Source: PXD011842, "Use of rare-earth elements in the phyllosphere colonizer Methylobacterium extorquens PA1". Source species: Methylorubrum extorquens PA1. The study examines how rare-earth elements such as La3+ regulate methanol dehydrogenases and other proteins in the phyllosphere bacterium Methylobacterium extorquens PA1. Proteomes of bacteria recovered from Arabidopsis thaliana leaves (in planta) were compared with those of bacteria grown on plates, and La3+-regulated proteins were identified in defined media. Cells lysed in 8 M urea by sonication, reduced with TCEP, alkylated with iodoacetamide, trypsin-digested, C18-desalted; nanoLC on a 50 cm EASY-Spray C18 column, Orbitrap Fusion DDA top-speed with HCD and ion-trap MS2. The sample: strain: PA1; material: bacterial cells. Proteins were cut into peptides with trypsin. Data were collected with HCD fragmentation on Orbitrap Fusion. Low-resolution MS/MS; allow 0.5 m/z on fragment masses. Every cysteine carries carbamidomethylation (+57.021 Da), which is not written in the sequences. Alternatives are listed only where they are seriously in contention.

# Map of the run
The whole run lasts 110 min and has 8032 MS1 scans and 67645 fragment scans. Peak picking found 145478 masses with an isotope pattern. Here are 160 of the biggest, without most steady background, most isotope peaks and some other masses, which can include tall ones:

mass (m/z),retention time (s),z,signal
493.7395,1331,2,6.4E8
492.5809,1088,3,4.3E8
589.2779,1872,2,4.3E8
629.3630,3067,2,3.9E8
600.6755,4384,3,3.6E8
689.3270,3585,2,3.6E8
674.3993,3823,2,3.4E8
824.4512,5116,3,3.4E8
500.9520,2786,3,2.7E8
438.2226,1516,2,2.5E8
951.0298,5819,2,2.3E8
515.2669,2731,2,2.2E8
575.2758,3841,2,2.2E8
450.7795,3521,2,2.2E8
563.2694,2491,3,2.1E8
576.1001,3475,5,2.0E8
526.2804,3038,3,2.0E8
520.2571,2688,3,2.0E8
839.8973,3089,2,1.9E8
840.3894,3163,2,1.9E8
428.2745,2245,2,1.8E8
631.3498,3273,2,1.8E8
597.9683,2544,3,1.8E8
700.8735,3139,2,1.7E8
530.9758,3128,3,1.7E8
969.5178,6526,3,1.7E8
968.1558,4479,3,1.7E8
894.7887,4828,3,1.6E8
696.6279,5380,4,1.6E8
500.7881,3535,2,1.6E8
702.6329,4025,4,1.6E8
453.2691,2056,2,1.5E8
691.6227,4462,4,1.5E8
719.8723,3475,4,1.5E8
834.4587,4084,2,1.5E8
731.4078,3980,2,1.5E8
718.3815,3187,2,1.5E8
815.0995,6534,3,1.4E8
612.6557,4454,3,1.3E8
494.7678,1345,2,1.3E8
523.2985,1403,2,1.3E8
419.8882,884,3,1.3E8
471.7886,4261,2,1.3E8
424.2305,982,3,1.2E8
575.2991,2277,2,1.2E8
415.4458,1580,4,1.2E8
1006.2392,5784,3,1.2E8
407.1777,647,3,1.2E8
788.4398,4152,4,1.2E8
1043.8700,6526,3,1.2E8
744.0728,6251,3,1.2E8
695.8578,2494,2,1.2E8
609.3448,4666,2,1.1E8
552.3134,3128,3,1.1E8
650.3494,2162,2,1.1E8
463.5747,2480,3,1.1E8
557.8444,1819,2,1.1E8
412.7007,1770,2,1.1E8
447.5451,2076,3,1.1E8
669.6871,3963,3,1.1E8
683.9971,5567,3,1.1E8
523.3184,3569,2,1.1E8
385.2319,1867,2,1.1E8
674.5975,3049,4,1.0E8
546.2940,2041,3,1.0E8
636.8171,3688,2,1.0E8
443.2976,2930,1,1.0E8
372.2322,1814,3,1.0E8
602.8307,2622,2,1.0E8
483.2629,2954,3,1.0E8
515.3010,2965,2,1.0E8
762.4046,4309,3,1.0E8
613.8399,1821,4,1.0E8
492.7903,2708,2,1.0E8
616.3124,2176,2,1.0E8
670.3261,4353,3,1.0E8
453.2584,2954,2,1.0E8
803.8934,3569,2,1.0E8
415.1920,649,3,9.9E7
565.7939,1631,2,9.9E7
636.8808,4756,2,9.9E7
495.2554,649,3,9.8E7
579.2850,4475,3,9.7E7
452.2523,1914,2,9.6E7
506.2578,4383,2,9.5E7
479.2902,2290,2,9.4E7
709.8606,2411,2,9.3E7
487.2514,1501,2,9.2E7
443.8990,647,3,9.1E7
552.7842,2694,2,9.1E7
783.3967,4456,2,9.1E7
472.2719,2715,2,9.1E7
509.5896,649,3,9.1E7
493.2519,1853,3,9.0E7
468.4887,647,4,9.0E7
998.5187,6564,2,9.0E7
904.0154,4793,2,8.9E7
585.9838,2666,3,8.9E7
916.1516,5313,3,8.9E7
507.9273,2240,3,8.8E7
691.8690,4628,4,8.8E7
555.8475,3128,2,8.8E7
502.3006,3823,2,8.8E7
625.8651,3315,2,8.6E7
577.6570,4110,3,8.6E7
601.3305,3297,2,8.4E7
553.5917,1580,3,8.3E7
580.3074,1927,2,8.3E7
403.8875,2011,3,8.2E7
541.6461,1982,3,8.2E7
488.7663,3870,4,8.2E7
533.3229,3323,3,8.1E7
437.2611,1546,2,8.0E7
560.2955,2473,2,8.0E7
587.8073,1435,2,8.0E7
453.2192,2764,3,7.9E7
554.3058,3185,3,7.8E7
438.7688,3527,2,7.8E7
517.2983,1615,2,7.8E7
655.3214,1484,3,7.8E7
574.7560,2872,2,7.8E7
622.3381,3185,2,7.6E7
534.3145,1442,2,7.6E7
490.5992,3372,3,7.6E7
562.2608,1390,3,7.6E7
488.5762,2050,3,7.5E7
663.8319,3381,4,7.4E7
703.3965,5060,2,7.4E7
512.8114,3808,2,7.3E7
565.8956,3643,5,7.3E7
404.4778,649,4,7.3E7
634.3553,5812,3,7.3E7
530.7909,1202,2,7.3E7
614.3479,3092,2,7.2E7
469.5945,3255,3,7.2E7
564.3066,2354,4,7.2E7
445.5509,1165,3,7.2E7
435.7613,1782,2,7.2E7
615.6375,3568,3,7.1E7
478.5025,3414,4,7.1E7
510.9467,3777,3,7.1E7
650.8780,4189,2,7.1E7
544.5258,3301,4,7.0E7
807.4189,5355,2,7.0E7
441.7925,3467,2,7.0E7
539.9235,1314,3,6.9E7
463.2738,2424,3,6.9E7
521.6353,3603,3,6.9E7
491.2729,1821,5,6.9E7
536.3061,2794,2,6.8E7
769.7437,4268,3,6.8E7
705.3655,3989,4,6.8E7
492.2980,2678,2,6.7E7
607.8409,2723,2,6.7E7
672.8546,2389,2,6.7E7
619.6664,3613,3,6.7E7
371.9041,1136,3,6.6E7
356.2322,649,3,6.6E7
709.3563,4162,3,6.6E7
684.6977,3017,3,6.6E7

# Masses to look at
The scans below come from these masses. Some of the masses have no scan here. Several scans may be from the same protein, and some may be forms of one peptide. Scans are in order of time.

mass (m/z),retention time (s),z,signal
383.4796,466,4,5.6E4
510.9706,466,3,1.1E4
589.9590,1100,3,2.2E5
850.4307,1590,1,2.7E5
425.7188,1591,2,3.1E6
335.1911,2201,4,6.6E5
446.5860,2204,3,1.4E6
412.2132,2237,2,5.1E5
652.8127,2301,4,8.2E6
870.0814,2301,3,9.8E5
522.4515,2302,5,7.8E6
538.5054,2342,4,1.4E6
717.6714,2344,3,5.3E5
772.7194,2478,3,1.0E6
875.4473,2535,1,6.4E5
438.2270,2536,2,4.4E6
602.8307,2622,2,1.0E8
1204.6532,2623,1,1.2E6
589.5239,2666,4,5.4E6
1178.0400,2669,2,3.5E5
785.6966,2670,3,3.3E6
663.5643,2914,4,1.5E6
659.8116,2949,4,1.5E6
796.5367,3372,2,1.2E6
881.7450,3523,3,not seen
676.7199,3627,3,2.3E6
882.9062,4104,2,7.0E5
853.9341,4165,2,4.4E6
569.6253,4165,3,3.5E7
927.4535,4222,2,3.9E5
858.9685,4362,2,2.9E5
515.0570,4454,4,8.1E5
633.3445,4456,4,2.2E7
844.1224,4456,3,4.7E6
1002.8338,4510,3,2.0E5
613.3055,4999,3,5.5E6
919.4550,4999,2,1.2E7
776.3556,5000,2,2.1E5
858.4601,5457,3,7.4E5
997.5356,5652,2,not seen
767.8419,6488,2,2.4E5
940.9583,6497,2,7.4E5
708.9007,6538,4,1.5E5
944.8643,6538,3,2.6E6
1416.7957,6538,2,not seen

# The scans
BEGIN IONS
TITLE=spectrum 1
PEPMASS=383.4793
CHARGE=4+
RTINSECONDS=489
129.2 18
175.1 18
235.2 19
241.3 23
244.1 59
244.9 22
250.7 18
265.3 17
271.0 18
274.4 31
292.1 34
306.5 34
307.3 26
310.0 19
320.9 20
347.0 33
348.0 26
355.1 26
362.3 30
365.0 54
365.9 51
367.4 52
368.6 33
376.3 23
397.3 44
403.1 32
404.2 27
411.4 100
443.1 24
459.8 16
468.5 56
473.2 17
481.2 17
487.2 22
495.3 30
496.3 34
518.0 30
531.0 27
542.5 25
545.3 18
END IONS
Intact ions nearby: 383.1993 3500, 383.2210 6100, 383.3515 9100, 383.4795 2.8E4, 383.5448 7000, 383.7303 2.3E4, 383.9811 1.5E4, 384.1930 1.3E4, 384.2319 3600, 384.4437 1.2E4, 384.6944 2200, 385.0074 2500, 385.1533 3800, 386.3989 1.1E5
Candidates, best first: {"RRRPSPAPAVAQPK": "95%"}
Source protein: DUF459 domain-containing protein (KEC54_18030, A0AAX3WA54, Methylorubrum extorquens)
Identified fragments: 411.4 is b7++; 244.1 is y2; 495.3 is b9++; 542.5 is y5; 443.1 is y4; 235.2 is b3++; 129.2 is a1 or y1-H2O; 459.8 is b8++

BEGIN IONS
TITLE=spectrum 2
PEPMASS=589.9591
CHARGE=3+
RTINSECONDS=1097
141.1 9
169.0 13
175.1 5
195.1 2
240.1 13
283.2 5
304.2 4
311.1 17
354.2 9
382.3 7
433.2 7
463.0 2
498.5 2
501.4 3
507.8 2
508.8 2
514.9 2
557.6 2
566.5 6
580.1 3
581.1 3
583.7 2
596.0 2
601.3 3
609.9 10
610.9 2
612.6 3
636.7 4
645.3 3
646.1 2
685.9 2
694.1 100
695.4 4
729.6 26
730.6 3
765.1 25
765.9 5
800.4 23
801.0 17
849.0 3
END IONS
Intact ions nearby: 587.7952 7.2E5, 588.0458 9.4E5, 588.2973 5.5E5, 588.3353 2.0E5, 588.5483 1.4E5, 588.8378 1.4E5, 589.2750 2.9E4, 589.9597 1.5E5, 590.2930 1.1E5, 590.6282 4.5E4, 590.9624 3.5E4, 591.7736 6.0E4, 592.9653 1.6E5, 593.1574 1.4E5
Candidates, best first: {"APAAAPAPTTAGRSDEER": "99%"}
Source protein: DUF459 domain-containing protein (KEC54_18030, A0AAX3WA54, Methylorubrum extorquens)
Identified fragments: 694.1 is y13++; 729.6 is y14++; 765.1 is y15++; 800.4 is y16++; 311.1 is b4; 240.1 is b3; 169.0 is b2; 609.9 is y11++; 141.1 is a2; 354.2 is a5; 382.3 is b5; 433.2 is y3; 175.1 is y1; 283.2 is a4; 304.2 is y2; 849.0 is y17++; 645.3 is y12++

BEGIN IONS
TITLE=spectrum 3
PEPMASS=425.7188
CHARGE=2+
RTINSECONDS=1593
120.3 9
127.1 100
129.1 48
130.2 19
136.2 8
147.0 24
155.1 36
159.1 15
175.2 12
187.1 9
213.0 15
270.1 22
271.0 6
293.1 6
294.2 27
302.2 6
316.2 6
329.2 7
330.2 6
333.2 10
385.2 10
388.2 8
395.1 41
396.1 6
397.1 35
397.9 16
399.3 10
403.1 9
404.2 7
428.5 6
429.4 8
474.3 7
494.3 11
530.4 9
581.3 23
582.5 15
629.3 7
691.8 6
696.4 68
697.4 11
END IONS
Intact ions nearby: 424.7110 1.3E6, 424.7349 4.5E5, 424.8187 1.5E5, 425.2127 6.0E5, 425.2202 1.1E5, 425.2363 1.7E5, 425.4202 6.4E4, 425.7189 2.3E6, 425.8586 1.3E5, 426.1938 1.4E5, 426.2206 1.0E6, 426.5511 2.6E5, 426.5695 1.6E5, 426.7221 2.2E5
Candidates, best first: {"GPDSVTFK": "99%"}
Source protein: S-adenosylmethionine synthase (metK, A9W731, Methylorubrum extorquens)
Identified fragments: 127.1 is a2; 696.4 is y6; 129.1 is y1-H2O; 395.1 is y3; 155.1 is b2; 397.1 is y7++; 294.2 is y2; 147.0 is y1; 581.3 is y5; 270.1 is b3; 697.4 is y6 M+1; 494.3 is y4; 388.2 is y7-H2O++; 329.2 is a4; 396.1 is y3 M+1

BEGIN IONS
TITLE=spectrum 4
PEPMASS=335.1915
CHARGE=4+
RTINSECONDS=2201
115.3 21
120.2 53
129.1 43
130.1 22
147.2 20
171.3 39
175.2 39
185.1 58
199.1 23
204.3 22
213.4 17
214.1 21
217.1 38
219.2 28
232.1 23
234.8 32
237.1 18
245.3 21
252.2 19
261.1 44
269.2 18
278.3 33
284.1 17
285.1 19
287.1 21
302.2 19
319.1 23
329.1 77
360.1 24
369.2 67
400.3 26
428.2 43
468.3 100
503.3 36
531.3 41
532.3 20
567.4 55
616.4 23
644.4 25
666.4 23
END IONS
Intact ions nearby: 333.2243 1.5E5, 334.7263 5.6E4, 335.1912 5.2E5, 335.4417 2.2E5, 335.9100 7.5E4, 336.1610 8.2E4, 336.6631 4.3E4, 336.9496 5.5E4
Candidates, best first: {"DGRVPFVVVHGR": "99%"}
Source protein: Precorrin-8X methylmutase (KEC54_08360, A0AAX3WJI8, Methylorubrum extorquens)
Identified fragments: 468.3 is y4; 329.1 is b3; 369.2 is y3; 185.1 is y3++; 567.4 is y5; 120.2 is imm. F; 428.2 is b4; 175.2 is y1; 234.8 is y4++; 232.1 is y2; 666.4 is y6; 214.1 is y2-H2O; 284.1 is y5++

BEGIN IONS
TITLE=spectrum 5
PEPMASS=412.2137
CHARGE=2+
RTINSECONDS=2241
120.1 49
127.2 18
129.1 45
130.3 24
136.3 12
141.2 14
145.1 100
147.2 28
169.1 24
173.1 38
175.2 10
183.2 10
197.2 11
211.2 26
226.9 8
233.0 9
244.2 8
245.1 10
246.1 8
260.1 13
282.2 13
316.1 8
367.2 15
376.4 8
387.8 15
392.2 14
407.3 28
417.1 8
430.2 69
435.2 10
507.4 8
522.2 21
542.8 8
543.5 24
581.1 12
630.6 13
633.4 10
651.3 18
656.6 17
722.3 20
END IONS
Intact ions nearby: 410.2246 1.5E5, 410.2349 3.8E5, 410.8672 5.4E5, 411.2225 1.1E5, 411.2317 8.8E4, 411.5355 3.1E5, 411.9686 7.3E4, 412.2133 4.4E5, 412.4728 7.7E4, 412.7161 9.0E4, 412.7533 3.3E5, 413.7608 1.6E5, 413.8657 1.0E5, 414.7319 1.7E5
Candidates, best first: {"TAEDFLK": "99%"}
Source protein: DUF459 domain-containing protein (KEC54_18030, A0AAX3WA54, Methylorubrum extorquens)
Identified fragments: 145.1 is a2; 120.1 is imm. F; 129.1 is y1-H2O; 173.1 is b2; 147.2 is y1; 407.3 is y3; 522.2 is y4; 722.3 is y6; 651.3 is y5; 260.1 is y2; 417.1 is b4

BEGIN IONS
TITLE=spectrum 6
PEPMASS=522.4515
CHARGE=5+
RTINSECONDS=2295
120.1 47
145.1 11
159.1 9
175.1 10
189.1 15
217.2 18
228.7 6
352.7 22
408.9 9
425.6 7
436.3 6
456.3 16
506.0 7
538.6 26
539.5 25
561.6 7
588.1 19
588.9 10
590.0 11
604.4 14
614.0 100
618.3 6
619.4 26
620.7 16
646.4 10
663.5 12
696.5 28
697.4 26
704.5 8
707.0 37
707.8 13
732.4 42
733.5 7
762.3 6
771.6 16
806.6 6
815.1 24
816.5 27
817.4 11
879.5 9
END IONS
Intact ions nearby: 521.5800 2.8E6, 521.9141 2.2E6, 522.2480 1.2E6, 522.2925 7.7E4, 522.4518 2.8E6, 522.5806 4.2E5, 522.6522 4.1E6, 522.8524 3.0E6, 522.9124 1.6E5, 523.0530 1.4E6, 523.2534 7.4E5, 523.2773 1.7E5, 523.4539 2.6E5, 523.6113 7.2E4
Candidates, best first: {"PRSDYLFTSESVSEGHPDKVSDR": "99%"}
Source protein: S-adenosylmethionine synthase (metK, A9W731, Methylorubrum extorquens)
Identified fragments: 614.0 is y11++; 120.1 is imm. F; 732.4 is b6; 707.0 is y13++; 816.5 is y7; 619.4 is b5; 815.1 is y15++; 456.3 is b4; 771.6 is y14++; 189.1 is y3++; 604.4 is y5; 663.5 is y12++; 817.4 is y7 M+1; 175.1 is y1; 408.9 is y7++; 879.5 is b7; 733.5 is b6 M+1; 506.0 is y9++; 228.7 is b4++

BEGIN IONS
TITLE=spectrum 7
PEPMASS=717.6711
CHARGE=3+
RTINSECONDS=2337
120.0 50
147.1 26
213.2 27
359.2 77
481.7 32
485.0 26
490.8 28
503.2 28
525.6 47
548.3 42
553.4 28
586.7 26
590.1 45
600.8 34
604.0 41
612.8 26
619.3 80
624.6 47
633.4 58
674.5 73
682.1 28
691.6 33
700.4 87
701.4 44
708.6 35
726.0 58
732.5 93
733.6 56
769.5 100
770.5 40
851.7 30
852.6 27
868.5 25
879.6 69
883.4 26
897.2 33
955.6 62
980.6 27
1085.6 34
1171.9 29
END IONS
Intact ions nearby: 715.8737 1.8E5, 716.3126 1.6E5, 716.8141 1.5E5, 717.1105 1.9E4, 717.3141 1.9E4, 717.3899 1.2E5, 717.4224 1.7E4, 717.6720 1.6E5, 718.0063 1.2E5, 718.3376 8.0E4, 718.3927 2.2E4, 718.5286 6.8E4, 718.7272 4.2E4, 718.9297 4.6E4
Against scan 6, this peptide measures about 457.23 Da lighter. Shared peaks include that scan's b5, b6 and b7. Shifted by that mass, divided by the ion's charge: that scan's y5 to 147.1 (y1 here), y7 to 359.2 (y3 here), y15++ to 586.7 (y11++ here).
Candidates, best first: {"PRSDYLFTSESVSEGHPDK": "99%"}
Source protein: S-adenosylmethionine synthase (metK, A9W731, Methylorubrum extorquens)
Identified fragments: 769.5 is y7; 732.5 is b6; 619.3 is b5; 359.2 is y3; 879.6 is b7; 955.6 is y9; 633.4 is y17+++ or b11-H2O++; 733.6 is b6 M+1; 120.0 is imm. F; 525.6 is b9-H2O++; 590.1 is b10-H2O++; 770.5 is y7 M+1; 897.2 is b16++; 851.7 is a7 or y8-NH3; 1171.9 is y11; 682.1 is y6; 553.4 is y5; 490.8 is b8++; 980.6 is b8; 147.1 is y1; 586.7 is y11++; 868.5 is y8

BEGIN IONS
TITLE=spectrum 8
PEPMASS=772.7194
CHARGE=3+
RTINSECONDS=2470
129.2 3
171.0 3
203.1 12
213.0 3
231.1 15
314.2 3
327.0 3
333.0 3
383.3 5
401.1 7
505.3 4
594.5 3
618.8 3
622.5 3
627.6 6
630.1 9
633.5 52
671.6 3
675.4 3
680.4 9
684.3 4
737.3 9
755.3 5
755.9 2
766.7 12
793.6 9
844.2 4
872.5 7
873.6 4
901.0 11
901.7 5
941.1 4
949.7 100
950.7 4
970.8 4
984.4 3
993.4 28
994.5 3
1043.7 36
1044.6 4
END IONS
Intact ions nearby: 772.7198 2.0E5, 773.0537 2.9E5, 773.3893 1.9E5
Candidates, best first: {"TETSPGGTLLTARPQEGDATGTR": "99%"}
Source protein: DUF459 domain-containing protein (KEC54_18030, A0AAX3WA54, Methylorubrum extorquens)
Identified fragments: 949.7 is y19++; 633.5 is y19+++; 1043.7 is y21++; 993.4 is y20++; 231.1 is b2; 203.1 is a2; 766.7 is p-H2O+++; 901.0 is y18++; 737.3 is y14++; 793.6 is y15++; 680.4 is y13++; 630.1 is b7; 401.1 is b4-H2O; 872.5 is y17++; 505.3 is y5; 594.5 is y11++; 213.0 is b2-H2O; 314.2 is b3-H2O; 333.0 is y3; 755.9 is b15++

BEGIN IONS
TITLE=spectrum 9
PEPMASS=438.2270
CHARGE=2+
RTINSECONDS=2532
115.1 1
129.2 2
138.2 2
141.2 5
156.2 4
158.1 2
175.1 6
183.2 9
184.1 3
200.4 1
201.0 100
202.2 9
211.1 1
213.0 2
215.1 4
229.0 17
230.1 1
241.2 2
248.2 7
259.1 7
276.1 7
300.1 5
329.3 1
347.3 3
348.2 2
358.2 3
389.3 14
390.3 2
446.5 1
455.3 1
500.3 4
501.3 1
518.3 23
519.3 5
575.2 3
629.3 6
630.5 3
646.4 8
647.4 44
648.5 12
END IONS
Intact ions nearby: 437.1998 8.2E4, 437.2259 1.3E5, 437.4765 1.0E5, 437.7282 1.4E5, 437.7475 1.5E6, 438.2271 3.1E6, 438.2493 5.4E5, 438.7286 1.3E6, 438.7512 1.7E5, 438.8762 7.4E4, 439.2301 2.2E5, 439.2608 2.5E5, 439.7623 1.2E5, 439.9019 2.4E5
Candidates, best first: {"DLEELTR": "90%"}
Source protein: S-adenosylmethionine synthase (metK, A9W731, Methylorubrum extorquens)
Identified fragments: 201.0 is a2; 647.4 is y5; 518.3 is y4; 229.0 is b2; 389.3 is y3; 648.5 is y5 M+1; 276.1 is y2; 175.1 is y1; 629.3 is y5-H2O; 519.3 is y4 M+1; 500.3 is y4-H2O; 358.2 is b3; 390.3 is y3 M+1

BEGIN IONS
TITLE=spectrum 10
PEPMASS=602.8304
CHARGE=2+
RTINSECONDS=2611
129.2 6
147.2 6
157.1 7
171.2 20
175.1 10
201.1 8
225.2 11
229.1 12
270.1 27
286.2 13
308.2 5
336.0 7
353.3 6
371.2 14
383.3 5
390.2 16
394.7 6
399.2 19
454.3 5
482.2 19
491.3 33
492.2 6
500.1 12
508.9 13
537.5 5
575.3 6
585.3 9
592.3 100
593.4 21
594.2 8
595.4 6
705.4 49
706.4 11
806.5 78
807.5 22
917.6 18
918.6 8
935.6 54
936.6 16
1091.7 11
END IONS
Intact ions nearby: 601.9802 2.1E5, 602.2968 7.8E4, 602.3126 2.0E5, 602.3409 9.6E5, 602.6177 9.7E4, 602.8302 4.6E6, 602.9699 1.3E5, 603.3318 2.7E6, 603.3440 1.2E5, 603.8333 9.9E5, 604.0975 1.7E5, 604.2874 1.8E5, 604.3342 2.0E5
Candidates, best first: {"LGVETLTTTNR": "99%"}
Source protein: S-adenosylmethionine synthase (metK, A9W731, Methylorubrum extorquens)
Identified fragments: 592.3 is y5; 806.5 is y7; 935.6 is y8; 705.4 is y6; 491.3 is y4; 270.1 is b3; 807.5 is y7 M+1; 593.4 is y5 M+1; 171.2 is b2; 399.2 is b4; 482.2 is b5-H2O; 917.6 is y8-H2O; 936.6 is y8 M+1; 390.2 is y3; 371.2 is a4; 508.9 is y9-H2O++; 1091.7 is y10; 706.4 is y6 M+1; 175.1 is y1; 585.3 is a6; 918.6 is y8-H2O M+1; 157.1 is y1-H2O; 575.3 is y5-NH3; 353.3 is y6++; 492.2 is y4 M+1; 394.7 is y7-H2O++; 537.5 is y10-H2O++

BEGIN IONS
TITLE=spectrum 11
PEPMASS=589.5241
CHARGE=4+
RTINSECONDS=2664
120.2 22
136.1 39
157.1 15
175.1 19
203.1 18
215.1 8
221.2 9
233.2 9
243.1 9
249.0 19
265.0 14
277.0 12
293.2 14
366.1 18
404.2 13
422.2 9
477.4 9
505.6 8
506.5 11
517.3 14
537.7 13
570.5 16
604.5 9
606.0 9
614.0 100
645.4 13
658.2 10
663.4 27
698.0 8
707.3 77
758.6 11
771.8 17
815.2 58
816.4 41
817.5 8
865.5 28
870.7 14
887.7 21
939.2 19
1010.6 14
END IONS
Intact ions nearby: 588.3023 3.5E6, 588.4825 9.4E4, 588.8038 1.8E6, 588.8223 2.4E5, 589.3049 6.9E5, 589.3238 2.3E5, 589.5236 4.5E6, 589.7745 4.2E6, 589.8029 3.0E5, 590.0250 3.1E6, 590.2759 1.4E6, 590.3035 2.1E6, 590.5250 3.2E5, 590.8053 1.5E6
Relative to scan 6, the neutral mass is about 253.15 Da lighter. Recurring here: scan 6's y1, y5, y7, y11++, y12++, y13++, y14++ and y15++. Moved by the same mass: scan 6's b4 to 203.1 (b2 here), b5 to 366.1 (b3 here).
Candidates, best first: {"SDYLFTSESVSEGHPDKVSDR": "99%"}
Source protein: S-adenosylmethionine synthase (metK, A9W731, Methylorubrum extorquens)
Identified fragments: 614.0 is y11++; 707.3 is y13++; 815.2 is y15++; 816.4 is y7; 136.1 is imm. Y; 865.5 is y16++; 663.4 is y12++; 120.2 is imm. F; 939.2 is y17++; 175.1 is y1; 366.1 is b3; 203.1 is b2; 771.8 is y14++; 570.5 is y10++; 157.1 is y1-H2O; 1010.6 is y9; 477.4 is y8++; 604.5 is y5; 817.5 is y7 M+1; 698.0 is y13-H2O++

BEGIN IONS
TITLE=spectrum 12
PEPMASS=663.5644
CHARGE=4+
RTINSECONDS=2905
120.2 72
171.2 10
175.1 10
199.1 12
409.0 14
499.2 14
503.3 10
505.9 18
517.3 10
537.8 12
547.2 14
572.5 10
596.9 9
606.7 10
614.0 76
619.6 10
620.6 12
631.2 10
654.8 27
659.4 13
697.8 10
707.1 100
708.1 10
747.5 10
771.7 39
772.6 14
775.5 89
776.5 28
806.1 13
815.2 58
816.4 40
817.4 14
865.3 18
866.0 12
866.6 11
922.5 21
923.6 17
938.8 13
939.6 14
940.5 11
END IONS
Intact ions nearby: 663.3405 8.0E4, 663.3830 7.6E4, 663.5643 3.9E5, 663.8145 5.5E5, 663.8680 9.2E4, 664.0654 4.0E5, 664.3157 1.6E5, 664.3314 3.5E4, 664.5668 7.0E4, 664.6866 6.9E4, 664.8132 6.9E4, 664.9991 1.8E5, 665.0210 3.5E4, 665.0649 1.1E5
Candidates, best first: {"[Carbamyl]-PRSDYLFTSESVSEGHPDKVSDR": "30%"}
Source protein: S-adenosylmethionine synthase (metK, A9W731, Methylorubrum extorquens), if the peptide is right
Identified fragments: 707.1 is y13++; 775.5 is b6; 614.0 is y11++; 120.2 is imm. F; 815.2 is y15++; 771.7 is y14++; 776.5 is b6 M+1; 922.5 is b7; 865.3 is y16++; 505.9 is y9++; 409.0 is y7++; 499.2 is b4; 806.1 is y15-H2O++; 659.4 is p-H2O++++; 938.8 is y17++; 620.6 is b10++ or y17-H2O+++; 175.1 is y1

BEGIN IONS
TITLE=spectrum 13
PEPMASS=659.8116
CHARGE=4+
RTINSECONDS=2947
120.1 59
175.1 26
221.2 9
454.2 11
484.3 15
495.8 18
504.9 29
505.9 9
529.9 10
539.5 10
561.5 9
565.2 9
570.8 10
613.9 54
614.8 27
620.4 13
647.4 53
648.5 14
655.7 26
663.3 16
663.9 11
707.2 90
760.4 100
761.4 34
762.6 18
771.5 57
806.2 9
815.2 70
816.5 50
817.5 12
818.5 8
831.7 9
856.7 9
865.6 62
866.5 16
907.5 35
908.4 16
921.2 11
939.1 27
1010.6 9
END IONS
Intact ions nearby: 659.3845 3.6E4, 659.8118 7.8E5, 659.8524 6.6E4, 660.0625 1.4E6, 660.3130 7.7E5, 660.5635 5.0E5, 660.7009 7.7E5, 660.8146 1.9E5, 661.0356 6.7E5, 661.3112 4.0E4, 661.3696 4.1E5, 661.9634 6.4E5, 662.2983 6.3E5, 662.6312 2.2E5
Against scan 6, this peptide measures about 28.00 Da heavier. Shared peaks include that scan's y1, y7, y11++, y12++, y13++, y14++ and y15++. Shifted by that mass: that scan's b4 to 484.3, b5 to 647.4, b6 to 760.4, b7 to 907.5.
Candidates, best first: {"[Formyl]-PRSDYLFTSESVSEGHPDKVSDR": "75%"}
Source protein: S-adenosylmethionine synthase (metK, A9W731, Methylorubrum extorquens), if the peptide is right
Identified fragments: 760.4 is b6; 707.2 is y13++; 815.2 is y15++; 865.6 is y16++; 120.1 is imm. F; 771.5 is y14++; 613.9 is y11++; 647.4 is b5; 816.5 is y7; 907.5 is b7; 761.4 is b6 M+1; 504.9 is b8++; 939.1 is y17++; 175.1 is y1; 655.7 is p-H2O++++; 762.6 is y14-H2O++; 908.4 is b7 M+1; 663.3 is y12++; 484.3 is b4; 648.5 is b5 M+1; 817.5 is y7 M+1; 454.2 is b7++; 856.7 is y16-H2O++; 1010.6 is y9

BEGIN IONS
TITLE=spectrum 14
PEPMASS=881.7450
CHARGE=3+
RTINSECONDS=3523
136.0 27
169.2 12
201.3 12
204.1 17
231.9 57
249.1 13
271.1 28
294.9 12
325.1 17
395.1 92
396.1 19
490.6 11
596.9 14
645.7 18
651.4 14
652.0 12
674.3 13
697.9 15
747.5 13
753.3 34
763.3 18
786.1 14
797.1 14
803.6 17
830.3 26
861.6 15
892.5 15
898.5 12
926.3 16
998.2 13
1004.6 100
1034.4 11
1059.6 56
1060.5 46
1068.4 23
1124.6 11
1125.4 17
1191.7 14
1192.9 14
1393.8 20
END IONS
Candidates, best first: unknown

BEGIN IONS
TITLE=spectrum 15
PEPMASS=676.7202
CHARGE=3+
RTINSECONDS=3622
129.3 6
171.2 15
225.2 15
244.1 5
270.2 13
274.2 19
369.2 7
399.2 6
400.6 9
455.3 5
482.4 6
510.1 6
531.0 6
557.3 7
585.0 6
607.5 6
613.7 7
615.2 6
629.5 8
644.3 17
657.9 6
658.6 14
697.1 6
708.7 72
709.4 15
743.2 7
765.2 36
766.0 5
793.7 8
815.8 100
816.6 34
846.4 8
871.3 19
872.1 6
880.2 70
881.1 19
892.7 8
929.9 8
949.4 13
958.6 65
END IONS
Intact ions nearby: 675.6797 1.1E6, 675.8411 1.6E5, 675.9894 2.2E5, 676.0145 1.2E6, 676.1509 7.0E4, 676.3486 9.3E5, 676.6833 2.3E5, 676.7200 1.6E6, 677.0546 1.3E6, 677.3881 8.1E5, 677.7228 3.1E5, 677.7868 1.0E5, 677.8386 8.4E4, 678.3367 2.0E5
Compared with scan 10, this peptide measures about 823.49 Da heavier. Shared peaks include that scan's b2, b3 and b4. Shifted by that mass, divided by the ion's charge: scan 10's y6++ to 765.2 (y14++ here).
Candidates, best first: {"LGVETLTTTNRVVIAGEVR": "99%"}
Source protein: S-adenosylmethionine synthase (metK, A9W731, Methylorubrum extorquens)
Identified fragments: 815.8 is y15++; 708.7 is y13++; 880.2 is y16++; 765.2 is y14++; 274.2 is y2; 871.3 is y16-H2O++; 644.3 is y6; 171.2 is b2; 270.2 is b3; 949.4 is y18-H2O++ or y18-NH3++; 929.9 is y17++; 585.0 is b11-H2O++; 399.2 is b4; 657.9 is y12++; 607.5 is y11++; 482.4 is b5-H2O

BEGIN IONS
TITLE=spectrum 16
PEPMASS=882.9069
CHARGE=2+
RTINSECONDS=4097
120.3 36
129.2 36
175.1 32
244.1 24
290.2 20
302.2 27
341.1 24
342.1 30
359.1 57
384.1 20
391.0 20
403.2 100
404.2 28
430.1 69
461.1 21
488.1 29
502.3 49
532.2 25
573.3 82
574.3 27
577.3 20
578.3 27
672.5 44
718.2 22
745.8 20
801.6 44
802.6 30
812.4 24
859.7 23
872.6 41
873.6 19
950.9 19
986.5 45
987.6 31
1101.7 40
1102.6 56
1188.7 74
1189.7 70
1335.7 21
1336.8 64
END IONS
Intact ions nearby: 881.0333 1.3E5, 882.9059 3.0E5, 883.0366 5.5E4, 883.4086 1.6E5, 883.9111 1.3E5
Candidates, best first: {"GADDAFSDNAEVAVLDR": "99%"}
Source protein: DUF459 domain-containing protein (KEC54_18030, A0AAX3WA54, Methylorubrum extorquens)
Identified fragments: 403.2 is y3; 573.3 is y5; 1188.7 is y11; 1189.7 is y11 M+1; 430.1 is b5; 359.1 is b4; 502.3 is y4; 986.5 is y9; 672.5 is y6; 801.6 is y7; 872.6 is y8; 1101.7 is y10; 120.3 is imm. F; 129.2 is b2; 175.1 is y1; 987.6 is y9 M+1; 404.2 is y3 M+1; 574.3 is y5 M+1; 244.1 is b3; 341.1 is b4-H2O; 1335.7 is y12; 290.2 is y2; 577.3 is b6; 873.6 is y8 M+1

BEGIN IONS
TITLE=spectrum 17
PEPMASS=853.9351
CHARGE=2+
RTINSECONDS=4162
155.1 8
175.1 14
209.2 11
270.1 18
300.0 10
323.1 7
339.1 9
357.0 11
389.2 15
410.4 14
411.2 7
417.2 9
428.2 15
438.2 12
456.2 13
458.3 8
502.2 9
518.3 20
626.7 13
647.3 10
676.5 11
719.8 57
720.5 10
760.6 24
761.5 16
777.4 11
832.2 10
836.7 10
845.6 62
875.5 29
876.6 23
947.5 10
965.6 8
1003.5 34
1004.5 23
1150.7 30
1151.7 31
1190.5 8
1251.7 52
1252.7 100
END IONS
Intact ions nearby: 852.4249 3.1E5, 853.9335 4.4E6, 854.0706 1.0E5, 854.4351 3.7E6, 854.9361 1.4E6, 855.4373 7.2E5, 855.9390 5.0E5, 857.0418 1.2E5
Compared with scan 9, this peptide measures about 831.42 Da heavier. Recurring here: scan 9's y1, y3, y4 and y5.
Candidates, best first: {"GPDSVTFKDLEELTR": "99%"}
Source protein: S-adenosylmethionine synthase (metK, A9W731, Methylorubrum extorquens)
Identified fragments: 719.8 is y12++; 1251.7 is y10; 1003.5 is y8; 1150.7 is y9; 875.5 is y7; 760.6 is y6; 1004.5 is y8 M+1; 518.3 is y4; 270.1 is b3; 389.2 is y3; 428.2 is a5; 175.1 is y1; 456.2 is b5; 438.2 is b5-H2O; 357.0 is b4; 947.5 is b9; 647.3 is y5; 339.1 is b4-H2O; 502.2 is y8++; 155.1 is b2

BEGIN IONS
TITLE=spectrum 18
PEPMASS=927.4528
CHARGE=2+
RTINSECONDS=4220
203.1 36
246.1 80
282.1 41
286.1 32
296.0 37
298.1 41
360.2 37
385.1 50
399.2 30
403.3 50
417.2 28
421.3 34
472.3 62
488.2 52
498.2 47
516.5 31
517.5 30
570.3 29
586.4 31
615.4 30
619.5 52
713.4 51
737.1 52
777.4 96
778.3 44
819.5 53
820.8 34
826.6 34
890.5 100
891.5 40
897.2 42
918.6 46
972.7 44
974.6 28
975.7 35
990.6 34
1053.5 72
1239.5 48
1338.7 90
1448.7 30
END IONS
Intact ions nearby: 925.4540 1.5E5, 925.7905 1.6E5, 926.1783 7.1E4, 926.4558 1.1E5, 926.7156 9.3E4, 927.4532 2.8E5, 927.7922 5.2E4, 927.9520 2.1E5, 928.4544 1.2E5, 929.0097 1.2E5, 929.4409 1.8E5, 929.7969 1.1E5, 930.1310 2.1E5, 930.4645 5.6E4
Candidates, best first: {"ISDTVVDAYLSAM[Oxidation]PEAR": "99%"}
Source protein: S-adenosylmethionine synthase (metK, A9W731, Methylorubrum extorquens)
Identified fragments: 890.5 is y8; 777.4 is y7; 1338.7 is y12; 246.1 is y2; 1053.5 is y9; 472.3 is y4; 619.5 is y5; 1239.5 is y11; 498.2 is b5-H2O; 918.6 is p-H2O++; 778.3 is y7 M+1; 298.1 is b3-H2O; 891.5 is y8 M+1; 516.5 is b5; 615.4 is b6; 399.2 is b4-H2O; 417.2 is b4

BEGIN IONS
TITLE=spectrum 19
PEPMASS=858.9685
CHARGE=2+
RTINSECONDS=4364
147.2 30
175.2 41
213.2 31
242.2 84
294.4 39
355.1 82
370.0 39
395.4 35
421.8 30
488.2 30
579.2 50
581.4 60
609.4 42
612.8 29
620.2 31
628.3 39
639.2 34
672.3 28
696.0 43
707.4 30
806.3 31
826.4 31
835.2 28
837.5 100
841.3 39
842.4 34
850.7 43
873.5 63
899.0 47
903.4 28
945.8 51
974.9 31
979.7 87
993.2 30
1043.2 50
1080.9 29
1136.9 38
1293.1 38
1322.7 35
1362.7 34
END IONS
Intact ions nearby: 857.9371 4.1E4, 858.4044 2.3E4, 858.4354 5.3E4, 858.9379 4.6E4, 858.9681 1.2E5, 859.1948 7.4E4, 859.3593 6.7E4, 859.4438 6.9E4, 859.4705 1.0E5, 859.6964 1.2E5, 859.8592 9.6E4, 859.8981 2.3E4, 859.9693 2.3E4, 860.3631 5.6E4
Relative to scan 3, the neutral mass is about 866.50 Da heavier. The peaks in common include scan 3's y1, y2, y3 and y5.
Candidates, best first: {"[Carbamyl]-VVIAGEVRGPDSVTFK": "80%"}
Source protein: S-adenosylmethionine synthase (metK, A9W731, Methylorubrum extorquens), if the peptide is right
Identified fragments: 242.2 is b2; 355.1 is b3; 581.4 is y5; 294.4 is y2; 395.4 is y3; 1322.7 is b13; 1362.7 is y13; 147.2 is y1

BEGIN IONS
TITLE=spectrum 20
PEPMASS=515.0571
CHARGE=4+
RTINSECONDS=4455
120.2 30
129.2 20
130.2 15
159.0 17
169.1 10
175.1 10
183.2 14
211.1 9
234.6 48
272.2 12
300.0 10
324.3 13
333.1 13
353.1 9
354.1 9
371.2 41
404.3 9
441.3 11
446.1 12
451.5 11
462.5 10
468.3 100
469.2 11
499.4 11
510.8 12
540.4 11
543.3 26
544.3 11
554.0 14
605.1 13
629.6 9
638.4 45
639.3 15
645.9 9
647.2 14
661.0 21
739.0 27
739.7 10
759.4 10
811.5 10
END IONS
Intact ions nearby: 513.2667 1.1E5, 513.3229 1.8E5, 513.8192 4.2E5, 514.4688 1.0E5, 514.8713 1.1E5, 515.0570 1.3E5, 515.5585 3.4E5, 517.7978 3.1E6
Candidates, best first: {"VFAEHKVPLIWVGLPPVR": "99%"}
Source protein: DUF459 domain-containing protein (KEC54_18030, A0AAX3WA54, Methylorubrum extorquens)
Identified fragments: 468.3 is y4; 234.6 is y4++; 638.4 is y6; 371.2 is y3; 120.2 is imm. F; 739.0 is b13++; 661.0 is b11++; 159.0 is imm. W; 639.3 is y6 M+1; 469.2 is y4 M+1; 462.5 is y8++; 175.1 is y1; 811.5 is b7

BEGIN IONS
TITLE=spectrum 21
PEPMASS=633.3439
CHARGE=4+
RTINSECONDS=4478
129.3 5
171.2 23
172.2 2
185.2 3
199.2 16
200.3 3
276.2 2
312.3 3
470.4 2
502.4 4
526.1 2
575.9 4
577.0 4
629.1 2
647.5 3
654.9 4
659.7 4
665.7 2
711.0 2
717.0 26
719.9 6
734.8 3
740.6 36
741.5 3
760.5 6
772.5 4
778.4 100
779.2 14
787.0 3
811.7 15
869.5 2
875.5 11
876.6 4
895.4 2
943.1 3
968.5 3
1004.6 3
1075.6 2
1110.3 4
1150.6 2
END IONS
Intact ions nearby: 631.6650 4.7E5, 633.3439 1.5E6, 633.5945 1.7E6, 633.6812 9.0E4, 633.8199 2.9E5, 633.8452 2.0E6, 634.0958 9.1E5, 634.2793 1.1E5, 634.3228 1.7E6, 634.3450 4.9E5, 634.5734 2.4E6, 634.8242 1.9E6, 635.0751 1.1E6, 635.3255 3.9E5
Against scan 17, the neutral mass is about 823.49 Da heavier. The peaks in common include scan 17's y5, y6, y7, y8++ and y9.
Candidates, best first: {"VVIAGEVRGPDSVTFKDLEELTR": "90%"}
Source protein: S-adenosylmethionine synthase (metK, A9W731, Methylorubrum extorquens)
Identified fragments: 778.4 is y21+++; 740.6 is y20+++; 717.0 is y19+++; 171.2 is a2; 199.2 is b2; 875.5 is y7; 760.5 is y6; 575.9 is y9++; 502.4 is y8++; 876.6 is y7 M+1; 1110.3 is y20++; 647.5 is y5; 312.3 is b3; 1150.6 is y9; 276.2 is y2; 1075.6 is b11-H2O

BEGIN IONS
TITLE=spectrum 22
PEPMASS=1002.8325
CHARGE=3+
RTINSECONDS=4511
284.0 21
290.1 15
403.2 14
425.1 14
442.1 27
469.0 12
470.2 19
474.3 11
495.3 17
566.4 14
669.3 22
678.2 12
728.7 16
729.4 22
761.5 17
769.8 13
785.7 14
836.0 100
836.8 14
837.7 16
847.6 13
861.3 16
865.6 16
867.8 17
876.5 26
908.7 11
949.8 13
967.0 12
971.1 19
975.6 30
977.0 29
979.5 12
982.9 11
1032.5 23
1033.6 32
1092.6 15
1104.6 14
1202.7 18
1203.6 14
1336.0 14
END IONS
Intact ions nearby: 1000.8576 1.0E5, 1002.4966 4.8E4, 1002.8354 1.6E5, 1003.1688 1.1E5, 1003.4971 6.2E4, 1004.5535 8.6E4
Candidates, best first: {"GGLPSEQPAAAIAATPGEGGAGLGVDDTAAIDR via the M+1 peak": "90%"}
Source protein: DUF459 domain-containing protein (KEC54_18030, A0AAX3WA54, Methylorubrum extorquens)
Identified fragments: 836.0 is y18++; 975.6 is y9; 876.5 is y8; 1032.5 is y10; 669.3 is b7; 1202.7 is y12; 761.5 is y7; 1092.6 is b12; 290.1 is y2; 1203.6 is y12 M+1; 403.2 is y3; 979.5 is b11; 474.3 is y4

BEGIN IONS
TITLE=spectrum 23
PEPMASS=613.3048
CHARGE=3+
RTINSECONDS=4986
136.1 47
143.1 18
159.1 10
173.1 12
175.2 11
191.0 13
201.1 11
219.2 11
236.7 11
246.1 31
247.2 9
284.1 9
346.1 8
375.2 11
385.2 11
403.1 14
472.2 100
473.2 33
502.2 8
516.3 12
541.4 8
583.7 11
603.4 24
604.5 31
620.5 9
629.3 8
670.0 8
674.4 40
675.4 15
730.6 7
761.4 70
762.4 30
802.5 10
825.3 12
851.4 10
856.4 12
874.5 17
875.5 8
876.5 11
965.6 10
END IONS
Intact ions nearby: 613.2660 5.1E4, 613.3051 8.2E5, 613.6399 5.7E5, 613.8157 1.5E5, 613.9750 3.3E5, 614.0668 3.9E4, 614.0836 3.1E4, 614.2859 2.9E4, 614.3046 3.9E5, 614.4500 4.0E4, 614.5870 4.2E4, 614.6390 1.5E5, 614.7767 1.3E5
Compared with scan 18, the neutral mass is about 16.00 Da lighter. The peaks in common include that scan's b5, y2 and y4. Moved by the same mass: that scan's y5 to 603.4, y7 to 761.4, y8 to 874.5.
Candidates, best first: {"ISDTVVDAYLSAMPEAR": "99%"}
Source protein: S-adenosylmethionine synthase (metK, A9W731, Methylorubrum extorquens)
Identified fragments: 472.2 is y4; 761.4 is y7; 136.1 is imm. Y; 674.4 is y6; 473.2 is y4 M+1; 246.1 is y2; 762.4 is y7 M+1; 603.4 is y5; 874.5 is y8; 675.4 is y6 M+1; 856.4 is y8-H2O; 516.3 is b5; 173.1 is a2; 236.7 is y4++; 175.2 is y1; 201.1 is b2; 375.2 is y3; 875.5 is y8 M+1; 730.6 is b7

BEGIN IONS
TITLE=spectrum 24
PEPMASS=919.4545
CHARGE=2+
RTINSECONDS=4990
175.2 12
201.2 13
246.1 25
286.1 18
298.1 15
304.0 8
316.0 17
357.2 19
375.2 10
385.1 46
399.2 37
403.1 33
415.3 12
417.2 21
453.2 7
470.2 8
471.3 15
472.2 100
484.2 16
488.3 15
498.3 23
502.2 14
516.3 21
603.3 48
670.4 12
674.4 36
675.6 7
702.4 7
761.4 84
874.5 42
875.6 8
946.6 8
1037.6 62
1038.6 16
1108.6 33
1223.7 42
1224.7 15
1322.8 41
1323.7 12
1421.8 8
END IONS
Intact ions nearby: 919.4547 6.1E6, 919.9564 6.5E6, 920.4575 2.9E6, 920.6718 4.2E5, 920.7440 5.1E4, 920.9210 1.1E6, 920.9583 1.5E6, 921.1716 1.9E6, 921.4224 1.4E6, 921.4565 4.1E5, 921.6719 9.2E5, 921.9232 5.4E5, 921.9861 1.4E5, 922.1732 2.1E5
The same neutral mass as scan 23, at another charge and at about the same time. Recurring here: scan 23's y1, y2, y3, y4, y5, y6, y7 and y8.
Candidates, best first: {"ISDTVVDAYLSAMPEAR": "99%"}
Source protein: S-adenosylmethionine synthase (metK, A9W731, Methylorubrum extorquens)
Identified fragments: 472.2 is y4; 761.4 is y7; 1037.6 is y9; 603.3 is y5; 1223.7 is y11; 874.5 is y8; 1322.8 is y12; 399.2 is b4-H2O; 674.4 is y6; 1108.6 is y10; 246.1 is y2; 498.3 is b5-H2O; 417.2 is b4; 516.3 is b5; 357.2 is y3-H2O; 316.0 is b3; 1038.6 is y9 M+1; 488.3 is a5; 298.1 is b3-H2O; 1224.7 is y11 M+1; 201.2 is b2; 1323.7 is y12 M+1; 175.2 is y1; 375.2 is y3; 946.6 is b9-H2O; 875.6 is y8 M+1; 1421.8 is y13; 702.4 is a7

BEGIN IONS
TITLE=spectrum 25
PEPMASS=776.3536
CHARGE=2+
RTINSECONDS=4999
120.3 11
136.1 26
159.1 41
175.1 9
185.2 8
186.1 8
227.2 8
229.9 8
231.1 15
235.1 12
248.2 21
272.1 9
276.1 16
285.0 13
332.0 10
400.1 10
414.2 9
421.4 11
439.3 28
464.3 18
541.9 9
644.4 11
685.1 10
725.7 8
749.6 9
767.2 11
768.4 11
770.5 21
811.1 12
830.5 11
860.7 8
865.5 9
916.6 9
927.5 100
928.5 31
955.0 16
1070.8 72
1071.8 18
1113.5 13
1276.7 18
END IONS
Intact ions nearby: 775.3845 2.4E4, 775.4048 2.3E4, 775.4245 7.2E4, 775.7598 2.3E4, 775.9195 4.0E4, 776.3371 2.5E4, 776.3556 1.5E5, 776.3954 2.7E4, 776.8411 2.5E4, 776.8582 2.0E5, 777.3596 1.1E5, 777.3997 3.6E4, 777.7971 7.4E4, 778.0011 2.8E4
Candidates, best first: {"QFYWPWEDQPR": "99%"}
Source protein: DUF459 domain-containing protein (KEC54_18030, A0AAX3WA54, Methylorubrum extorquens)
Identified fragments: 927.5 is y7; 159.1 is imm. W; 928.5 is y7 M+1; 439.3 is b3; 136.1 is imm. Y; 248.2 is a2; 1276.7 is y9; 464.3 is y7++; 276.1 is b2; 1113.5 is y8; 421.4 is b3-H2O; 644.4 is y5; 767.2 is p-H2O++; 830.5 is y6; 175.1 is y1; 272.1 is y2

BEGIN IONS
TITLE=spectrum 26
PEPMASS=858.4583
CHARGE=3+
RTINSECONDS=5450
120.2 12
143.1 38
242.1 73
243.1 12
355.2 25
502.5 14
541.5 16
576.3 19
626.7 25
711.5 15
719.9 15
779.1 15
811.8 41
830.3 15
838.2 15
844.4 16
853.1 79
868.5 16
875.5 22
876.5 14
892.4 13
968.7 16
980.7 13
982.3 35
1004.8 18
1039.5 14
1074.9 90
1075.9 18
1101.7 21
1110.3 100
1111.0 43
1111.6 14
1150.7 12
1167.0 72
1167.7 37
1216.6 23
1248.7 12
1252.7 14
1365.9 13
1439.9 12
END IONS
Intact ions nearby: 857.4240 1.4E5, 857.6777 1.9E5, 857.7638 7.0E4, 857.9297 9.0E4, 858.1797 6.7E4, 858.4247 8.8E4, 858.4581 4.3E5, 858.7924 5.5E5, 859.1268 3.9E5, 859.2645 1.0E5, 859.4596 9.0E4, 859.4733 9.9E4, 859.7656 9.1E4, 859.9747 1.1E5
Candidates, best first: {"[Carbamyl]-VVIAGEVRGPDSVTFKDLEELTR": "40%"}
Source protein: S-adenosylmethionine synthase (metK, A9W731, Methylorubrum extorquens), if the peptide is right
Identified fragments: 1110.3 is y20++; 1074.9 is y19++; 242.1 is b2; 1167.0 is y21++; 143.1 is b1; 626.7 is y10++; 355.2 is b3; 1216.6 is y22++; 875.5 is y7; 576.3 is y9++; 711.5 is b7; 719.9 is y12++; 502.5 is y8++ or b10-H2O++; 876.5 is y7 M+1; 120.2 is imm. F; 1150.7 is y9

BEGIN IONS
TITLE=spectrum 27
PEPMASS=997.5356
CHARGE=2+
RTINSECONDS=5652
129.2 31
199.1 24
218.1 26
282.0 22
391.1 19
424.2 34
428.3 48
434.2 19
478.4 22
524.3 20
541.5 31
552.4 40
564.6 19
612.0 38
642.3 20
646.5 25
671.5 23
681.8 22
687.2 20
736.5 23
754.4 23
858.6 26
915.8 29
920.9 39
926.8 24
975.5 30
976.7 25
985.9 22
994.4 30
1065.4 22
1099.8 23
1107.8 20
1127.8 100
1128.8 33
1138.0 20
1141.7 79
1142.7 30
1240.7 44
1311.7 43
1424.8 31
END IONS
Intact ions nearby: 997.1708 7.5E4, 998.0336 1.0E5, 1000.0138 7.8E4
Candidates, best first: {"AAPTTQIAVFGDSLAGYLAK": "90%"}
Source protein: DUF459 domain-containing protein (KEC54_18030, A0AAX3WA54, Methylorubrum extorquens)
Identified fragments: 1141.7 is y11; 1240.7 is y12; 1311.7 is y13; 552.4 is b6-H2O; 612.0 is y12-H2O++; 424.2 is b5-H2O; 1424.8 is y14; 129.2 is y1-H2O; 994.4 is y10; 1142.7 is y11 M+1; 218.1 is y2; 926.8 is y18++; 736.5 is b8-H2O; 754.4 is b8

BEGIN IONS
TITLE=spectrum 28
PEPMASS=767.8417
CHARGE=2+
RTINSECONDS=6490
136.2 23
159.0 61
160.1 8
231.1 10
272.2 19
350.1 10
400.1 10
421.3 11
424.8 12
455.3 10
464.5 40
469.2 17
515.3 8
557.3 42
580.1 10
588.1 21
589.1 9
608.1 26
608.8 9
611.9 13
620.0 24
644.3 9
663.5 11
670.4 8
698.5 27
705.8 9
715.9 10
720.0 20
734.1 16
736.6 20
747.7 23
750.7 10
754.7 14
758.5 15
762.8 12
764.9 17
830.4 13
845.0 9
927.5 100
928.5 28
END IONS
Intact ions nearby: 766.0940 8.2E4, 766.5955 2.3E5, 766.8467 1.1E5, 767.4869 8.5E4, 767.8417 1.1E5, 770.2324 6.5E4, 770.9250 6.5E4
Compared with scan 25, the neutral mass is about 17.02 Da lighter. Shared peaks include that scan's y2, y5, y6, y7 and y7++.
Candidates, best first: {"[Gln->pyro-Glu]-QFYWPWEDQPR": "99%"}
Source protein: DUF459 domain-containing protein (KEC54_18030, A0AAX3WA54, Methylorubrum extorquens)
Identified fragments: 927.5 is y7; 159.0 is imm. W; 557.3 is y8++; 464.5 is y7++; 928.5 is y7 M+1; 608.1 is b4; 136.2 is imm. Y; 272.2 is y2; 830.4 is y6; 400.1 is y3; 580.1 is a4; 231.1 is a2; 644.3 is y5; 515.3 is y4

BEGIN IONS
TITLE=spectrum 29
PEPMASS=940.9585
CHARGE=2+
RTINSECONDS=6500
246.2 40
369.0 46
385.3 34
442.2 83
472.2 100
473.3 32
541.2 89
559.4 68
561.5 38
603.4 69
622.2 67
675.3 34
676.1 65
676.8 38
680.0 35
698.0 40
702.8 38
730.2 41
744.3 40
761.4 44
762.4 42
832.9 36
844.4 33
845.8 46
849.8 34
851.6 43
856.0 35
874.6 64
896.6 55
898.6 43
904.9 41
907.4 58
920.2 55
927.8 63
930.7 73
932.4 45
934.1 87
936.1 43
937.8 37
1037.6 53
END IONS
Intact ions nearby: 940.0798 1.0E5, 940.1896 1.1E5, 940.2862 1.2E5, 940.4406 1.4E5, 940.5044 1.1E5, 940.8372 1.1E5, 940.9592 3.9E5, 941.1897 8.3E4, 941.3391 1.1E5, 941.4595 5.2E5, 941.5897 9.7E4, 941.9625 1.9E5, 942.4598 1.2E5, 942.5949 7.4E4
Against scan 24, the neutral mass is about 43.01 Da heavier. The peaks in common include scan 24's y2, y4, y5, y7, y8 and y9. Moved by the same mass: that scan's b5 to 559.4.
Candidates, best first: {"[Carbamyl]-ISDTVVDAYLSAMPEAR": "85%"}
Source protein: S-adenosylmethionine synthase (metK, A9W731, Methylorubrum extorquens)
Identified fragments: 472.2 is y4; 442.2 is b4-H2O; 603.4 is y5; 559.4 is b5; 874.6 is y8; 1037.6 is y9; 761.4 is y7; 246.2 is y2; 844.4 is b8; 473.3 is y4 M+1

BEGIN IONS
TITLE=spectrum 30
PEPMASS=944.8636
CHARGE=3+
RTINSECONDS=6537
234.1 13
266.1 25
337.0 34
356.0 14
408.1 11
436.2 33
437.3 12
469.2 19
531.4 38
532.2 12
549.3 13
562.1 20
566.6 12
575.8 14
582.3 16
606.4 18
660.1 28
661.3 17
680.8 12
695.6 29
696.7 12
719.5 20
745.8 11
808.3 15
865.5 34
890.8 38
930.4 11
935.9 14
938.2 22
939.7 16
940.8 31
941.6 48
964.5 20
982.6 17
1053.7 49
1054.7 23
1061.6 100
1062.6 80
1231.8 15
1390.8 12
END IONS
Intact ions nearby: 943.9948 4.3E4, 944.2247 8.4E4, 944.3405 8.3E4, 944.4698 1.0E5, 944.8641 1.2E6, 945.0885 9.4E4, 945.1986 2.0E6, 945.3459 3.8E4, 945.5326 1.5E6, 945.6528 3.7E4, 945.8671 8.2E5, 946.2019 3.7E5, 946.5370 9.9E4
Candidates, best first: {"LLELLDEGVAPPAAVIGIPVGFVGAAESK": "90%"}
Source protein: Precorrin-8X methylmutase (KEC54_08360, A0AAX3WJI8, Methylorubrum extorquens)
Identified fragments: 1061.6 is y11; 1062.6 is y11 M+1; 1053.7 is b10; 531.4 is y11++; 890.8 is y19++; 865.5 is y9; 695.6 is b14++; 660.1 is b13++; 1054.7 is b10 M+1; 964.5 is y10; 562.1 is y6; 469.2 is b4; 982.6 is b9; 661.3 is y7; 582.3 is b5; 1231.8 is y13; 808.3 is y8; 356.0 is b3; 234.1 is y2

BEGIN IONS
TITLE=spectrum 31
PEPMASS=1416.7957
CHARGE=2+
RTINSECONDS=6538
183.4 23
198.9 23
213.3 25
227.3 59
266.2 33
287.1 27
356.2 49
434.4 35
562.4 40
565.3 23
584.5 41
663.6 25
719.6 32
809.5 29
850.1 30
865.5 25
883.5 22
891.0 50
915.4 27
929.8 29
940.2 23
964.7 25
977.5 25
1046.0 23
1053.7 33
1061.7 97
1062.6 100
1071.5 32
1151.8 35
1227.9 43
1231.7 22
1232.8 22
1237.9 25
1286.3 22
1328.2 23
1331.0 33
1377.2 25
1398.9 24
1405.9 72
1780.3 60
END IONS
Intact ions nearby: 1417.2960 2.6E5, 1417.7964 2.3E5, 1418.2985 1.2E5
The same neutral mass as scan 30, in a different charge state and at about the same time. Recurring here: scan 30's b3, b10, y6, y11 and y13.
Candidates, best first: {"LLELLDEGVAPPAAVIGIPVGFVGAAESK": "90%"}
Source protein: Precorrin-8X methylmutase (KEC54_08360, A0AAX3WJI8, Methylorubrum extorquens)
Identified fragments: 1061.7 is y11; 1780.3 is y19; 227.3 is b2; 356.2 is b3; 562.4 is y6; 434.4 is y4; 1053.7 is b10; 809.5 is b7-NH3; 964.7 is y10 or b9-H2O; 865.5 is y9 or b8-H2O; 883.5 is b8; 1231.7 is y13

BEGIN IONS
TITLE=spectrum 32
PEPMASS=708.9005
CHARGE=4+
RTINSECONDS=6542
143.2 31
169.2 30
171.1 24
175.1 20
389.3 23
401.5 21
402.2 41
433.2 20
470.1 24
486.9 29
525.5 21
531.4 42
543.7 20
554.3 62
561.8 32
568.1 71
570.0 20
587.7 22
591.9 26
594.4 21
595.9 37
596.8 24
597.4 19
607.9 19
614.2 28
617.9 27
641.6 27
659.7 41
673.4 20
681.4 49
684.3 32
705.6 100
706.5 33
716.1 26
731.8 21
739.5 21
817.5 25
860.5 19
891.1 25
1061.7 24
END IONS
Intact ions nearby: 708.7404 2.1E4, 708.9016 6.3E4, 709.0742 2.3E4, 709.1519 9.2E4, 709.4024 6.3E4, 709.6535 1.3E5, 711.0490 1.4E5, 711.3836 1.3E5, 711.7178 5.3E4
Candidates, best first: {"LLELLDEGVAPPAAVIGIPVGFVGAAESK": "60%"}
Source protein: Precorrin-8X methylmutase (KEC54_08360, A0AAX3WJI8, Methylorubrum extorquens), if the peptide is right
Identified fragments: 531.4 is y11++; 1061.7 is y11; 673.4 is y14++

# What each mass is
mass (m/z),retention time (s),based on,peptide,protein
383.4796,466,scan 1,RRRPSPAPAVAQPK,DUF459 domain-containing protein (A0AAX3WA54)
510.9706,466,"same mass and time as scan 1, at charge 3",RRRPSPAPAVAQPK,DUF459 domain-containing protein (A0AAX3WA54)
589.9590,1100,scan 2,APAAAPAPTTAGRSDEER,DUF459 domain-containing protein (A0AAX3WA54)
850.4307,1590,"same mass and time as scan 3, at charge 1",GPDSVTFK,metK
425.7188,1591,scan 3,GPDSVTFK,metK
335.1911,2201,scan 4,DGRVPFVVVHGR,Precorrin-8X methylmutase (A0AAX3WJI8)
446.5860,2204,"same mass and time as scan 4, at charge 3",DGRVPFVVVHGR,Precorrin-8X methylmutase (A0AAX3WJI8)
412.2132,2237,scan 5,TAEDFLK,DUF459 domain-containing protein (A0AAX3WA54)
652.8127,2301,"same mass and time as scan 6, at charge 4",PRSDYLFTSESVSEGHPDKVSDR,metK
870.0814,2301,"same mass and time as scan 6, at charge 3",PRSDYLFTSESVSEGHPDKVSDR,metK
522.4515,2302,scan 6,PRSDYLFTSESVSEGHPDKVSDR,metK
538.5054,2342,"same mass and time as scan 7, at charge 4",PRSDYLFTSESVSEGHPDK,metK
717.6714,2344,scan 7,PRSDYLFTSESVSEGHPDK,metK
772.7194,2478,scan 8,TETSPGGTLLTARPQEGDATGTR,DUF459 domain-containing protein (A0AAX3WA54)
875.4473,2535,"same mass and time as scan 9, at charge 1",DLEELTR,metK
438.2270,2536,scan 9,DLEELTR,metK
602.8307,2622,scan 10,LGVETLTTTNR,metK
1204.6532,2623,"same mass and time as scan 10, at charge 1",LGVETLTTTNR,metK
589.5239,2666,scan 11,SDYLFTSESVSEGHPDKVSDR,metK
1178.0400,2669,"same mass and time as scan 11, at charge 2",SDYLFTSESVSEGHPDKVSDR,metK
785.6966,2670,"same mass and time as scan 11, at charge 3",SDYLFTSESVSEGHPDKVSDR,metK
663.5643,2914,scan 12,[Carbamyl]-PRSDYLFTSESVSEGHPDKVSDR (only a guess),"metK, if the peptide is right"
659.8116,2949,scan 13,[Formyl]-PRSDYLFTSESVSEGHPDKVSDR (uncertain),"metK, if the peptide is right"
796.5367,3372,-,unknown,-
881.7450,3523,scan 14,unknown,-
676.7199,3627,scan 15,LGVETLTTTNRVVIAGEVR,metK
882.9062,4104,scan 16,GADDAFSDNAEVAVLDR,DUF459 domain-containing protein (A0AAX3WA54)
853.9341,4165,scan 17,GPDSVTFKDLEELTR,metK
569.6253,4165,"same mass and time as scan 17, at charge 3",GPDSVTFKDLEELTR,metK
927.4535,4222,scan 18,ISDTVVDAYLSAM[Oxidation]PEAR,metK
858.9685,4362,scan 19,[Carbamyl]-VVIAGEVRGPDSVTFK (uncertain),"metK, if the peptide is right"
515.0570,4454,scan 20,VFAEHKVPLIWVGLPPVR,DUF459 domain-containing protein (A0AAX3WA54)
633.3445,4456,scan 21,VVIAGEVRGPDSVTFKDLEELTR,metK
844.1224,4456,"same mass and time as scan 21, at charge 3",VVIAGEVRGPDSVTFKDLEELTR,metK
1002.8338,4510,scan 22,GGLPSEQPAAAIAATPGEGGAGLGVDDTAAIDR via the M+1 peak,DUF459 domain-containing protein (A0AAX3WA54)
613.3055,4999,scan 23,ISDTVVDAYLSAMPEAR,metK
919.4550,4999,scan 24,ISDTVVDAYLSAMPEAR,metK
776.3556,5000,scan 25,QFYWPWEDQPR,DUF459 domain-containing protein (A0AAX3WA54)
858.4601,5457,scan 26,[Carbamyl]-VVIAGEVRGPDSVTFKDLEELTR (only a guess),"metK, if the peptide is right"
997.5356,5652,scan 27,AAPTTQIAVFGDSLAGYLAK,DUF459 domain-containing protein (A0AAX3WA54)
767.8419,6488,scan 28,[Gln->pyro-Glu]-QFYWPWEDQPR,DUF459 domain-containing protein (A0AAX3WA54)
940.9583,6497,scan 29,[Carbamyl]-ISDTVVDAYLSAMPEAR,metK
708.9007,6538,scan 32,LLELLDEGVAPPAAVIGIPVGFVGAAESK (uncertain),"Precorrin-8X methylmutase (A0AAX3WJI8), if the peptide is right"
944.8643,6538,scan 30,LLELLDEGVAPPAAVIGIPVGFVGAAESK,Precorrin-8X methylmutase (A0AAX3WJI8)
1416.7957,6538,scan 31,LLELLDEGVAPPAAVIGIPVGFVGAAESK,Precorrin-8X methylmutase (A0AAX3WJI8)

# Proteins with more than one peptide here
- Scans 1, 2, 5, 8, 16, 20, 22, 25, 27 and 28: 9 peptides of DUF459 domain-containing protein (KEC54_18030, A0AAX3WA54, Methylorubrum extorquens). These scans cover residues 91-101, 122-139, 143-156, 162-198, 216-222, 270-287, 373-405 and 438-460 of its 485 residues.
- Scans 3, 6, 7, 9, 10, 11, 15, 17, 18, 21, 23, 24 and 29: 10 peptides of S-adenosylmethionine synthase (metK, A9W731, Methylorubrum extorquens). These scans cover residues 2-75 of its 391 residues. Scans 12, 13, 19 and 26 may belong here too.
- Scans 4, 30 and 31: 2 peptides of Precorrin-8X methylmutase (KEC54_08360, A0AAX3WJI8, Methylorubrum extorquens). These scans cover residues 146-174 and 180-191 of its 210 residues. Scan 32 may belong here too.